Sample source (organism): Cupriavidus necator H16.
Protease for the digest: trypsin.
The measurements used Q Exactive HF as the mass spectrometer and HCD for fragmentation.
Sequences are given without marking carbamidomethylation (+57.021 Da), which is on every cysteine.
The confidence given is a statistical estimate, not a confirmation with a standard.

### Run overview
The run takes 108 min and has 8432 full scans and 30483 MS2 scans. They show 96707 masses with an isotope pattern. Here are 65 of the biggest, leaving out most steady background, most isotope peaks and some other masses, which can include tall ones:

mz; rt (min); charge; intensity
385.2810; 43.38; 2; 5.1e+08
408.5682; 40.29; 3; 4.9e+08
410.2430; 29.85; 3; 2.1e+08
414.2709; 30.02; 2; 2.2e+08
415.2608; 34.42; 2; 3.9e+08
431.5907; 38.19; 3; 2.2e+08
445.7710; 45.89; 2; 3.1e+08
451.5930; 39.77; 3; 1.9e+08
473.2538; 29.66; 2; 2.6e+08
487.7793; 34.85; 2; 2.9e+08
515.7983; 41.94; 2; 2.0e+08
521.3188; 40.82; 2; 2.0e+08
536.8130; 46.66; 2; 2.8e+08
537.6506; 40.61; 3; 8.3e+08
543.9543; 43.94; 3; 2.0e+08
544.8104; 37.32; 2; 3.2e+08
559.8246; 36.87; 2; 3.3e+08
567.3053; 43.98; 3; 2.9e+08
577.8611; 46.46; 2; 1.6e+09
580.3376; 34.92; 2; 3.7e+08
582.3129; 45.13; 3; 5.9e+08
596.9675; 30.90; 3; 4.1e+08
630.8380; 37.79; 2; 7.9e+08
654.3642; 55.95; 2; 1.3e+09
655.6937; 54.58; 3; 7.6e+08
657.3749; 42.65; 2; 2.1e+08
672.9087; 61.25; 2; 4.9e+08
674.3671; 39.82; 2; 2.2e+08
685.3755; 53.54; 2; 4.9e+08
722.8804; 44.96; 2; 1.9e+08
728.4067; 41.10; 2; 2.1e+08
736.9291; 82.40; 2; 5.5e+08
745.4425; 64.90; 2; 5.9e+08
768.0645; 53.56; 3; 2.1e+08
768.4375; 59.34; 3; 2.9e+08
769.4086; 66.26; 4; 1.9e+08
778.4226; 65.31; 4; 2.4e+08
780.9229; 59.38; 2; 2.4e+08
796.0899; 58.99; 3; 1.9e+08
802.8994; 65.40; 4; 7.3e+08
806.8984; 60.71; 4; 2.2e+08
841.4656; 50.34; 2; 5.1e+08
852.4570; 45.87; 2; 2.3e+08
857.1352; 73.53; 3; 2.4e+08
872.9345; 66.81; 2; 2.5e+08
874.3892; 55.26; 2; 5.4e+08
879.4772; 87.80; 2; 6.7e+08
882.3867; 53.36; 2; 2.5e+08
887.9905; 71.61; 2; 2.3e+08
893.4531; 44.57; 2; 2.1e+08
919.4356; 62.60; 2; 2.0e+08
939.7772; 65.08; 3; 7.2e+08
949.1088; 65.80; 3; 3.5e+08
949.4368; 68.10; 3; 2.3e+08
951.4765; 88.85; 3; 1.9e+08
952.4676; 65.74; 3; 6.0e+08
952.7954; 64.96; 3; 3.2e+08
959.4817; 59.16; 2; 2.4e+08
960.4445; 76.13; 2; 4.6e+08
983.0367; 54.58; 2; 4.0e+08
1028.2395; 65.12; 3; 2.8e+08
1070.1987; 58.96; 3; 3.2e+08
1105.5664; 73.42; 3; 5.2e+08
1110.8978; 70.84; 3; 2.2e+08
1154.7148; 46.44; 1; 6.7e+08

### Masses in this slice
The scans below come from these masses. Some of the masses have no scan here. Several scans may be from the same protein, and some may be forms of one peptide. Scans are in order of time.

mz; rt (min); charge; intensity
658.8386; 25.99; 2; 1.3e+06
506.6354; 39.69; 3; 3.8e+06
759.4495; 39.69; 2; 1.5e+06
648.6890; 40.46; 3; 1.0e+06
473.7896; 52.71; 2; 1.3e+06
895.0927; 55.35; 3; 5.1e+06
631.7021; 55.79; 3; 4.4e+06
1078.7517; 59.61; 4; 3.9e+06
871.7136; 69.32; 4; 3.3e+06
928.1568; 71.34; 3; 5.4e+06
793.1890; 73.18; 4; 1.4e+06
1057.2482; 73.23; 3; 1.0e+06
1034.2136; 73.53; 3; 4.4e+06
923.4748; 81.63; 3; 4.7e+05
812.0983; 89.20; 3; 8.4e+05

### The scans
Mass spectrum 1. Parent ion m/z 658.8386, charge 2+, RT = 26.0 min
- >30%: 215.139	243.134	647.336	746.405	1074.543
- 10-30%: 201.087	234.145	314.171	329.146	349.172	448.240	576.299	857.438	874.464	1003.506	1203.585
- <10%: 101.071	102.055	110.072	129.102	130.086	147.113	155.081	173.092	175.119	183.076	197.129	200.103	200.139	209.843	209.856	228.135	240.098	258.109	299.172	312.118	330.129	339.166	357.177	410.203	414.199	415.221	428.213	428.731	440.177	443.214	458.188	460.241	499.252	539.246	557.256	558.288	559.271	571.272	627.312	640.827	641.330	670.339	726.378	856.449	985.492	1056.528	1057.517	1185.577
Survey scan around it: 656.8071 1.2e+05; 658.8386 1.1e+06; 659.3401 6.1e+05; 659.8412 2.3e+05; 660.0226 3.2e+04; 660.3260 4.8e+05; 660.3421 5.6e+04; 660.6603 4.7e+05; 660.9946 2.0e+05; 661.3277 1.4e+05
ID: IEAEQVAQVDSK
Est. probability: 99%
Annotated peaks: 101.071 [imm Q], 102.055 [imm E], 129.102 [y(1)-H2O], 130.086 [y(1)-NH3], 147.113 [y(1)], 173.092 [EA-CO internal], 183.076 [EA-H2O internal], 200.103 [AQ internal], 200.139 [QV-CO internal], 201.087 [EA internal], 215.139 [a(2)], 228.135 [QV internal], 234.145 [y(2)], 240.098 [EQ-H2O internal], 243.134 [b(2)], 258.109 [EQ internal], 299.172 [QVA internal], 312.118 [EAE-H2O internal], 314.171 [b(3)], 329.146 [AEQ internal], 330.129 [EAE internal], 339.166 [EQV-H2O internal], 349.172 [y(3)], 357.177 [EQV internal], 414.199 [AQVD internal], 415.221 [a(4)], 428.213 [AEQV internal], 428.731 [y(8)-H2O(2+)], 443.214 [b(4)], 448.240 [y(4)], 458.188 [EAEQ internal], 558.288 [y(5)-H2O], 559.271 [y(5)-NH3], 571.272 [b(5)], 576.299 [y(5)], 647.336 [y(6)], 670.339 [b(6)], 746.405 [y(7)], 856.449 [y(8)-H2O], 857.438 [y(8)-NH3], 874.464 [y(8)], 985.492 [y(9)-H2O], 1003.506 [y(9)], 1056.528 [y(10)-H2O], 1057.517 [y(10)-NH3], 1074.543 [y(10)], 1185.577 [y(11)-H2O], 1203.585 [y(11)]

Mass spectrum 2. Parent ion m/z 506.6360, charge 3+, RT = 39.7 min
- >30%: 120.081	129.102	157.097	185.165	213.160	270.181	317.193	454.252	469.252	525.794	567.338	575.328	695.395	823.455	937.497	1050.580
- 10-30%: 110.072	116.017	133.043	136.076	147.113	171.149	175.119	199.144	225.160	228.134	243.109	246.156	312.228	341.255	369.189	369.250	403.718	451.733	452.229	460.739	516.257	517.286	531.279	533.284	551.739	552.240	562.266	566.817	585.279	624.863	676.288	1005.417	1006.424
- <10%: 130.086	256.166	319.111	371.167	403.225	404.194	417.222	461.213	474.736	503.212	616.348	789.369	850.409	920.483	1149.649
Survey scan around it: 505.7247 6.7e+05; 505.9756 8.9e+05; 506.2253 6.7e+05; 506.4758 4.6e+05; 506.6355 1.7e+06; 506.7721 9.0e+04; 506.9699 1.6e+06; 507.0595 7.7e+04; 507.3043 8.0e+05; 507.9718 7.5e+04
ID: GVLVVLNQQIHAAR
Est. probability: 99%
Annotated peaks: 110.072 [imm H], 129.102 [a(2)], 157.097 [b(2)], 171.149 [VV-CO internal], 175.119 [y(1)], 185.165 [VL-CO internal], 199.144 [VV internal], 213.160 [VL internal], 228.134 [LN internal], 243.109 [NQ internal], 246.156 [y(2)], 270.181 [b(3)], 312.228 [VLV internal], 317.193 [y(3)], 341.255 [a(4)], 369.250 [b(4)], 371.167 [NQQ internal], 403.718 [y(7)-NH3(2+)], 454.252 [y(4)], 460.739 [y(8)-NH3(2+)], 469.252 [y(8)(2+)], 517.286 [y(9)-NH3(2+)], 525.794 [y(9)(2+)], 566.817 [y(10)-NH3(2+)], 567.338 [y(5)], 575.328 [y(10)(2+)], 616.348 [y(11)-NH3(2+)], 624.863 [y(11)(2+)], 695.395 [y(6)], 823.455 [y(7)], 937.497 [y(8)], 1050.580 [y(9)], 1149.649 [y(10)]

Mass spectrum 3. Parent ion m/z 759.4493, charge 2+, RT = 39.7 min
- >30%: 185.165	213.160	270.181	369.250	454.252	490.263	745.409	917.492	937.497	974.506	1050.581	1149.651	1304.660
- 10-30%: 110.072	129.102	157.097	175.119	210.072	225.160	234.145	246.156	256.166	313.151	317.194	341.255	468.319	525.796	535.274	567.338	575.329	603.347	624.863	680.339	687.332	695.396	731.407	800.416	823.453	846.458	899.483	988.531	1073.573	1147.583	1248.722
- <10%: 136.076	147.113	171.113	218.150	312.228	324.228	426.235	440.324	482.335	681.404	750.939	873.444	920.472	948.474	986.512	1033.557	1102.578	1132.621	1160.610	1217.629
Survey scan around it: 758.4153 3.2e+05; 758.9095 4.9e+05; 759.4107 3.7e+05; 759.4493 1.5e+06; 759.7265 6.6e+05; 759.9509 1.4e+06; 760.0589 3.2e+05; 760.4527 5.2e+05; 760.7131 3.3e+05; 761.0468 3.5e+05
Same neutral mass as scan 2, in a different charge state and at about the same time. The peaks in common include that scan's y(6), y(7), y(8), y(9), y(9)(2+), y(10), y(10)(2+) and y(11)(2+).
ID: GVLVVLNQQIHAAR
Est. probability: 99%
Annotated peaks: 110.072 [imm H], 129.102 [a(2)], 157.097 [b(2)], 175.119 [y(1)], 185.165 [VL-CO internal], 213.160 [VL internal], 246.156 [y(2)], 270.181 [b(3)], 312.228 [VLV internal], 317.194 [y(3)], 341.255 [a(4)], 369.250 [b(4)], 440.324 [a(5)], 454.252 [y(4)], 468.319 [b(5)], 525.796 [y(9)(2+)], 567.338 [y(5)], 575.329 [y(10)(2+)], 624.863 [y(11)(2+)], 681.404 [y(12)(2+)], 695.396 [y(6)], 750.939 [parent-NH3(2+)], 823.453 [y(7)], 920.472 [y(8)-NH3], 937.497 [y(8)], 1033.557 [y(9)-NH3], 1050.581 [y(9)], 1132.621 [y(10)-NH3], 1149.651 [y(10)], 1248.722 [y(11)]
Apparently also in the isolation window: KADGSLDLVSTSNAATPLTTDAK/3 at m/z 759.39, with 147.113 [y(1)], 218.150 [y(2)], 535.274 [y(5)], 687.332 [b(7)], 745.409 [y(7)], 800.416 [b(8)], 846.458 [y(8)], 899.483 [b(9)], 917.492 [y(9)], 986.512 [b(10)], 988.531 [y(10)], 1102.578 [y(11)]

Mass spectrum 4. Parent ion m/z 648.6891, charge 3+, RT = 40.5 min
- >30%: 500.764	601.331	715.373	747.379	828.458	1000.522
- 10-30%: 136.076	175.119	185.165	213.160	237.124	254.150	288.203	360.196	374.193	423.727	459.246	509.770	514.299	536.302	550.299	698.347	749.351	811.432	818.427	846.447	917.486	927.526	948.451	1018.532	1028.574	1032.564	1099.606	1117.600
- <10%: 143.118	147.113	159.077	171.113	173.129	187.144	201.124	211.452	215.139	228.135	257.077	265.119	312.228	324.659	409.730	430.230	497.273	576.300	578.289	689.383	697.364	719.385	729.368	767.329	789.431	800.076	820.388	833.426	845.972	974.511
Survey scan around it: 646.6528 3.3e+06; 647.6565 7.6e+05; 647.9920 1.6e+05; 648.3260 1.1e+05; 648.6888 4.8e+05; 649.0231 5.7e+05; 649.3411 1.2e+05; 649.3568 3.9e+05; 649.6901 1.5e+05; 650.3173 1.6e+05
ID: IVVLATGGTIAGAAGNSASSAR
Est. probability: 90%
Annotated peaks: 175.119 [y(1)], 185.165 [a(2)], 213.160 [b(2)], 237.124 [y(5)-H2O(2+)], 312.228 [b(3)], 578.289 [y(6)], 749.351 [y(8)], 820.388 [y(9)], 948.451 [y(11)]

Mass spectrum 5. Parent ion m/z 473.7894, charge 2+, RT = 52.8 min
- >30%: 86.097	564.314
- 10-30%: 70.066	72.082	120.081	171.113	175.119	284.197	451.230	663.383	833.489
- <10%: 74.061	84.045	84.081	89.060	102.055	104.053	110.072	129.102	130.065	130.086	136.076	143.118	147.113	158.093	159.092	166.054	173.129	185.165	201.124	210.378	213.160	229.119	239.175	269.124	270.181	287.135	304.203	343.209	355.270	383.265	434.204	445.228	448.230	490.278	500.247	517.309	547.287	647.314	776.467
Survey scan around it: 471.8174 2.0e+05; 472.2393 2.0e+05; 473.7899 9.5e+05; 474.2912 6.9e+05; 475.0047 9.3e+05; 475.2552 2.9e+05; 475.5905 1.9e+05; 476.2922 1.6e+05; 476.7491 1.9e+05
ID: LGLVLFER
Est. probability: 99%
Annotated peaks: 72.082 [imm V], 84.045 [imm E-H2O], 86.097 [imm L/I], 102.055 [imm E], 120.081 [imm F], 143.118 [a(2)], 158.093 [y(1)-NH3], 171.113 [b(2)], 175.119 [y(1)], 185.165 [LV-CO internal], 213.160 [LV internal], 270.181 [GLV internal], 284.197 [b(3)], 287.135 [y(2)-NH3], 355.270 [a(4)], 383.265 [b(4)], 434.204 [y(3)-NH3], 451.230 [y(3)], 547.287 [y(4)-NH3], 564.314 [y(4)], 663.383 [y(5)], 776.467 [y(6)], 833.489 [y(7)]

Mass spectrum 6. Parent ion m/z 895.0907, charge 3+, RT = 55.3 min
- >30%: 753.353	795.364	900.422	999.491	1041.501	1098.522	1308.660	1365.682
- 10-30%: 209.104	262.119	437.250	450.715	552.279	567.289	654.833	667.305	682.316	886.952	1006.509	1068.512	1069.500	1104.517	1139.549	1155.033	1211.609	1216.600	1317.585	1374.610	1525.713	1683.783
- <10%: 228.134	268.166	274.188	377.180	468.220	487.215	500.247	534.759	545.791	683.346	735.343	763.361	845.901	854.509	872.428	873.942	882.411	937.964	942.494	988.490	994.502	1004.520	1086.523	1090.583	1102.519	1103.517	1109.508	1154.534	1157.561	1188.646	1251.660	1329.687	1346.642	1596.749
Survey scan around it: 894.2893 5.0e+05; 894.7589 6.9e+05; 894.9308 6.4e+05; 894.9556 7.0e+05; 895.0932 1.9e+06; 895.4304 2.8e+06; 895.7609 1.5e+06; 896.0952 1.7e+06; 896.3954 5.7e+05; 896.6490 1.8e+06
ID: AHTSAVDAFVSACGPLGFVQDDYVR via the M+1 peak
Est. probability: 99%
Annotated peaks: 209.104 [b(2)], 228.134 [VQ internal], 268.166 [GPL internal], 274.188 [y(2)], 377.180 [b(8)(2+)], 437.250 [y(3)], 450.715 [b(9)(2+)], 468.220 [b(5)], 500.247 [b(10)(2+)], 534.759 [b(11)-H2O(2+)], 552.279 [y(4)], 567.289 [b(6)], 654.833 [y(11)(2+)], 667.305 [y(5)], 682.316 [b(7)], 683.346 [y(12)(2+)], 735.343 [b(8)-H2O], 753.353 [b(8)], 763.361 [y(13)(2+)], 795.364 [y(6)], 872.428 [a(9)], 882.411 [b(9)-H2O], 900.422 [b(9)], 999.491 [b(10)], 1041.501 [y(8)], 1068.512 [b(11)-H2O], 1086.523 [b(11)], 1098.522 [y(9)], 1139.549 [b(12)-H2O], 1157.561 [b(12)], 1211.609 [y(10)], 1308.660 [y(11)], 1317.585 [b(13)], 1365.682 [y(12)], 1374.610 [b(14)], 1525.713 [y(13)], 1596.749 [y(14)], 1683.783 [y(15)]

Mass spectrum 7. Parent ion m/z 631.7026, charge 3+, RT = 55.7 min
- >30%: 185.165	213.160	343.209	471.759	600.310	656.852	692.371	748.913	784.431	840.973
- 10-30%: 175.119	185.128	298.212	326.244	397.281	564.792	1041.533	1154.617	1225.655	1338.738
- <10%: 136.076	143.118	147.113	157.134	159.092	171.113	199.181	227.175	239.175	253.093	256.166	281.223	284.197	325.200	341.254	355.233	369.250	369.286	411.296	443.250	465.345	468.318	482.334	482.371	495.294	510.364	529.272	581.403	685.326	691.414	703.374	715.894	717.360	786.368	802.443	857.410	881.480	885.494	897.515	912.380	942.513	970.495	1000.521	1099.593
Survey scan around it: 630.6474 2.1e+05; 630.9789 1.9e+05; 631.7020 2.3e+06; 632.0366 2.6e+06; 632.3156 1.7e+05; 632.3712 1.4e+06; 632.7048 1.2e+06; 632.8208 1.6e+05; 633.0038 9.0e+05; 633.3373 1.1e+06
ID: VLLALALAADSGLARDPAR
Est. probability: 99%
Annotated peaks: 143.118 [GL-CO internal], 157.134 [LA-CO internal], 171.113 [GL internal], 175.119 [y(1)], 185.128 [LA internal], 185.165 [a(2)], 199.181 [LL-CO internal], 213.160 [b(2)], 227.175 [LL internal], 256.166 [ALA internal], 298.212 [LLA internal], 325.200 [y(3)-H2O], 326.244 [b(3)], 343.209 [y(3)], 369.250 [LALA internal], 369.286 [a(4)], 397.281 [b(4)], 411.296 [LLAL internal], 471.759 [y(9)(2+)], 482.371 [a(5)], 510.364 [b(5)], 529.272 [y(10)(2+)], 564.792 [y(11)(2+)], 581.403 [b(6)], 600.310 [y(12)(2+)], 656.852 [y(13)(2+)], 692.371 [y(14)(2+)], 748.913 [y(15)(2+)], 784.431 [y(16)(2+)], 840.973 [y(17)(2+)], 897.515 [y(18)(2+)], 942.513 [y(9)]

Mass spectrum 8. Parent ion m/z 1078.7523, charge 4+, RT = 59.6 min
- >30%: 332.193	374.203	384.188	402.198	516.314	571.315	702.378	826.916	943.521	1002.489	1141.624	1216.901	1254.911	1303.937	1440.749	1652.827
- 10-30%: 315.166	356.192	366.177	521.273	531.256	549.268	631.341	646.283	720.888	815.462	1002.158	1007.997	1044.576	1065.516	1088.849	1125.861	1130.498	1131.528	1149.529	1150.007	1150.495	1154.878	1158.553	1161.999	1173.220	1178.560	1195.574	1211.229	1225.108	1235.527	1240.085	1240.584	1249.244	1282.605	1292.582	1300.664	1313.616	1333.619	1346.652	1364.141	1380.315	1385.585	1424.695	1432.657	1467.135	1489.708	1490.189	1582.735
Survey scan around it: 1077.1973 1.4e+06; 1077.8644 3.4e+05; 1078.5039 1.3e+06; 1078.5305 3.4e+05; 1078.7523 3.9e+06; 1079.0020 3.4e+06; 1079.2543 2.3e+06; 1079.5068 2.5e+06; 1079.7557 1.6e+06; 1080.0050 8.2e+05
ID: unidentified

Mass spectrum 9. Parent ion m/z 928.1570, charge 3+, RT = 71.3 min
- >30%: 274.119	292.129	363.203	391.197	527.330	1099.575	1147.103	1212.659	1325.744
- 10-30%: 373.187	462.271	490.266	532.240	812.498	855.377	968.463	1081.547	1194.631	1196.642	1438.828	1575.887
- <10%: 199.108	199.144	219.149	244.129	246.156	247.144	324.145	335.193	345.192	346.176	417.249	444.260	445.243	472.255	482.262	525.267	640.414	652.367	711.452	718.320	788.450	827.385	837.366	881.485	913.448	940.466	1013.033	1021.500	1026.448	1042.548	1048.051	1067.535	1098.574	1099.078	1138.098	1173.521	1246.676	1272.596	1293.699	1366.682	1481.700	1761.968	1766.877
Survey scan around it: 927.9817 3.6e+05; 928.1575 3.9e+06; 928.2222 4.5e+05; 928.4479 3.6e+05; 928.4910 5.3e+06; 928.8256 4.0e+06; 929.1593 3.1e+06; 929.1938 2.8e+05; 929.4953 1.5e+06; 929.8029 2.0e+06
ID: GSFVVPTAFDWHLLIGDDTALPAIAR
Est. probability: 99%
Annotated peaks: 199.108 [PT internal], 199.144 [VV internal], 219.149 [FV-CO internal], 246.156 [y(2)], 247.144 [FV internal], 274.119 [b(3)-H2O], 292.129 [b(3)], 324.145 [WH internal], 363.203 [a(4)], 373.187 [b(4)-H2O], 391.197 [b(4)], 462.271 [a(5)], 472.255 [b(5)-H2O], 490.266 [b(5)], 527.330 [y(5)], 532.240 [PTAFD internal], 640.414 [y(6)], 711.452 [y(7)], 718.320 [PTAFDW internal], 788.450 [y(15)(2+)], 812.498 [y(8)], 881.485 [y(16)(2+)], 1021.500 [b(10)], 1042.548 [y(10)], 1048.051 [y(19)(2+)], 1098.574 [y(20)(2+)], 1099.078 [y(20)(2+) iso1], 1099.575 [y(11)], 1138.098 [y(21)-H2O(2+)], 1147.103 [y(21)(2+)], 1196.642 [y(22)(2+)], 1212.659 [y(12)], 1325.744 [y(13)], 1438.828 [y(14)], 1575.887 [y(15)], 1761.968 [y(16)]

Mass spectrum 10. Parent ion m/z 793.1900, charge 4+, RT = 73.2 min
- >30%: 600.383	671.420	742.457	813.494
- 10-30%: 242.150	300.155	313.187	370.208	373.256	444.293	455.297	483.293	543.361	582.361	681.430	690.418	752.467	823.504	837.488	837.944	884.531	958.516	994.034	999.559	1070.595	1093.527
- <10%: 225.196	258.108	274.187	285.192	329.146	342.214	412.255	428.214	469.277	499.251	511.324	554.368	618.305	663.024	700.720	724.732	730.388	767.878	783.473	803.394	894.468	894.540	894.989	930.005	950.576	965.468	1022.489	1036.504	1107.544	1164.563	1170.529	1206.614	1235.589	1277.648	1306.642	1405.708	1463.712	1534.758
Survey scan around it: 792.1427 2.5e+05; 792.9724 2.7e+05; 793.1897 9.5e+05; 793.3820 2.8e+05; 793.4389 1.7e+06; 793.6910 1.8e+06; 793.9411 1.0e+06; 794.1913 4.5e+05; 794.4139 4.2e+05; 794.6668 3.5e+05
ID: AGIAGLVVAAAGN[Deamidated]GSVHEVLAGALADAAAAGVAVVR
Est. probability: 85%
Annotated peaks: 242.150 [b(3)], 258.108 [ADA internal], 274.187 [y(2)], 285.192 [a(4)], 300.155 [LAD internal], 313.187 [b(4)], 329.146 [ADAA internal], 342.214 [a(5)], 370.208 [b(5)], 373.256 [y(3)], 444.293 [y(4)], 455.297 [a(6)], 483.293 [b(6)], 543.361 [y(5)], 554.368 [a(7)], 582.361 [b(7)], 600.383 [y(6)], 671.420 [y(7)], 681.430 [b(8)], 742.457 [y(8)], 752.467 [b(9)], 813.494 [y(9)], 823.504 [b(10)], 837.944 [b(19)(2+)], 884.531 [y(10)], 894.540 [b(11)], 930.005 [b(21)(2+)], 958.516 [b(22)(2+)], 994.034 [b(23)(2+)], 999.559 [y(11)], 1070.595 [y(12)]

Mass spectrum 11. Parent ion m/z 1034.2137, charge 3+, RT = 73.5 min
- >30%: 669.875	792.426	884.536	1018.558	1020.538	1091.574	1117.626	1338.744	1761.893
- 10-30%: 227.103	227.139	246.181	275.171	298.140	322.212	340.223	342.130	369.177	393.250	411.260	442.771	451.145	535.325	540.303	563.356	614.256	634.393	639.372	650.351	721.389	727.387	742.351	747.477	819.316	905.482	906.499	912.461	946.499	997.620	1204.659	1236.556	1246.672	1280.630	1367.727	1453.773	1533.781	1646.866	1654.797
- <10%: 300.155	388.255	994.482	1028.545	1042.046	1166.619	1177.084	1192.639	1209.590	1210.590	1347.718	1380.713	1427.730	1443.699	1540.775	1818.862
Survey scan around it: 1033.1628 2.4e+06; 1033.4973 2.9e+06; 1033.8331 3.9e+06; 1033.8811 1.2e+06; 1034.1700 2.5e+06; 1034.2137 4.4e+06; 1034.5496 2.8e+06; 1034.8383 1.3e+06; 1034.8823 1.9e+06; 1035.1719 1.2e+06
ID: no reliable match

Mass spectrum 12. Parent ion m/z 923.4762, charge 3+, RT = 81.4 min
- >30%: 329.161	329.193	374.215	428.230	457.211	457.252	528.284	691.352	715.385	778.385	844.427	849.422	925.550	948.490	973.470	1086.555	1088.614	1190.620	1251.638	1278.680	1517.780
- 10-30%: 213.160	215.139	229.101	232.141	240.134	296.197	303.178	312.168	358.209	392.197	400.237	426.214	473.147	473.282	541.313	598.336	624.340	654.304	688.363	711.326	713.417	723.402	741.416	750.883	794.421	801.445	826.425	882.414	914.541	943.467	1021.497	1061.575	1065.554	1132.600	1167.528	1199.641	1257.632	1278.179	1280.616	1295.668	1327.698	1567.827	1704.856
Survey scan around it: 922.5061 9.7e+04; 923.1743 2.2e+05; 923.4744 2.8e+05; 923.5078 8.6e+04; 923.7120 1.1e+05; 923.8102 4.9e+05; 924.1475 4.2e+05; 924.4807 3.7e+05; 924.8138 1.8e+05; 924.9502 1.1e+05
ID: AAWVIGPMPAAWPMVEIVASYAQPGR
Est. probability: 99%
Annotated peaks: 213.160 [VI internal], 229.101 [PM internal], 232.141 [y(2)], 240.134 [PAA internal], 312.168 [y(3)-NH3], 329.161 [b(3)], 329.193 [y(3)], 400.237 [a(4)], 426.214 [PAAW internal], 428.230 [b(4)], 457.211 [PMVE internal], 457.252 [y(4)], 528.284 [y(5)], 541.313 [b(5)], 598.336 [b(6)], 654.304 [PMPAAW internal], 691.352 [y(6)], 750.883 [y(14)-NH3(2+)], 778.385 [y(7)], 826.425 [b(8)], 849.422 [y(8)], 948.490 [y(9)], 1061.575 [y(10)], 1065.554 [b(11)], 1190.620 [y(11)], 1251.638 [b(12)], 1517.780 [y(14)]

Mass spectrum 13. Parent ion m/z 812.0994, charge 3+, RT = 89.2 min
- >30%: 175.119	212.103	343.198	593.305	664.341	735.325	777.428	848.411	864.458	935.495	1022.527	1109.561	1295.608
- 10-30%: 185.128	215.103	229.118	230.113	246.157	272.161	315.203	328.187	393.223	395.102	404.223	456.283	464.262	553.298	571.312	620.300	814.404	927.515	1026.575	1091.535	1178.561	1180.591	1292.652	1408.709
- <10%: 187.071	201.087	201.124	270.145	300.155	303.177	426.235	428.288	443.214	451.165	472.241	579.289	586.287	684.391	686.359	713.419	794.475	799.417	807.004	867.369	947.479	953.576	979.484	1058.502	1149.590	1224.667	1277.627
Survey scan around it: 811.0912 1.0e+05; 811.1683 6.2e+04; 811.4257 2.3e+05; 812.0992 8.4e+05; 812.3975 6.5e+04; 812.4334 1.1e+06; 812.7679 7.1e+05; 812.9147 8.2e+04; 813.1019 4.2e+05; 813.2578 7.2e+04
ID: ASALLSGLVDVIDASSASIAEAFAR
Est. probability: 99%
Annotated peaks: 175.119 [y(1)], 185.128 [AL internal], 187.071 [DA internal], 201.087 [AE internal], 201.124 [LS internal], 212.103 [b(3)-H2O], 215.103 [VD internal], 229.118 [ID internal], 230.113 [b(3)], 246.157 [y(2)], 272.161 [SAL internal], 300.155 [IDA internal], 315.203 [a(4)], 328.187 [LVD internal], 343.198 [b(4)], 393.223 [y(3)], 428.288 [a(5)], 443.214 [DVID internal], 456.283 [b(5)], 464.262 [y(4)], 593.305 [y(5)], 664.341 [y(6)], 713.419 [b(8)], 777.428 [y(7)], 794.475 [b(9)-H2O], 864.458 [y(8)], 927.515 [b(10)], 935.495 [y(9)], 1022.527 [y(10)], 1026.575 [b(11)], 1109.561 [y(11)], 1180.591 [y(12)], 1408.709 [y(14)]

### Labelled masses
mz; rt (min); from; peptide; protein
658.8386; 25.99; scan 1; IEAEQVAQVDSK; Glutaminase-asparaginase (Amidohydrolase) (Q0K9E4)
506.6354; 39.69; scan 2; GVLVVLNQQIHAAR; Glutaminase-asparaginase (Amidohydrolase) (Q0K9E4)
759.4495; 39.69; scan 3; GVLVVLNQQIHAAR; Glutaminase-asparaginase (Amidohydrolase) (Q0K9E4)
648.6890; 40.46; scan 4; IVVLATGGTIAGAAGNSASSAR; Glutaminase-asparaginase (Amidohydrolase) (Q0K9E4)
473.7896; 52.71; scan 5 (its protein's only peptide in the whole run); LGLVLFER; LysR family transcriptional regulator (Q0KB06) (rests on one peptide)
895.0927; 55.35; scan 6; AHTSAVDAFVSACGPLGFVQDDYVR via the M+1 peak; Glutaminase-asparaginase (Amidohydrolase) (Q0K9E4)
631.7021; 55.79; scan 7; VLLALALAADSGLARDPAR; Glutaminase-asparaginase (Amidohydrolase) (Q0K9E4)
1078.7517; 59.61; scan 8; no label; -
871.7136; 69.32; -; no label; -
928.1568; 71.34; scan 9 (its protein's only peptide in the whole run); GSFVVPTAFDWHLLIGDDTALPAIAR; Siderophore-interacting protein (Q0K1Z9) (rests on one peptide)
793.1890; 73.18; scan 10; AGIAGLVVAAAGN[Deamidated]GSVHEVLAGALADAAAAGVAVVR; Glutaminase-asparaginase (Amidohydrolase) (Q0K9E4)
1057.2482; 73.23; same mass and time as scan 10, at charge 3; AGIAGLVVAAAGN[Deamidated]GSVHEVLAGALADAAAAGVAVVR; Glutaminase-asparaginase (Amidohydrolase) (Q0K9E4)
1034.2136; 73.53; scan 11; no label; -
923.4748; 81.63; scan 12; AAWVIGPMPAAWPMVEIVASYAQPGR; Glutaminase-asparaginase (Amidohydrolase) (Q0K9E4)
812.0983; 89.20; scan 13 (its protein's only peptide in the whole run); ASALLSGLVDVIDASSASIAEAFAR; ABC transporter substrate-binding protein (Q0KC31) (rests on one peptide)

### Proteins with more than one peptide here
- Scans 1, 2, 3, 4, 6, 7, 10 and 12: 7 peptides of Glutaminase-asparaginase (Amidohydrolase) (H16_A2280, Q0K9E4). These scans cover residues 39-60, 84-95, 183-196, 201-225, 232-257, 266-301 and 336-354 of its 362 residues.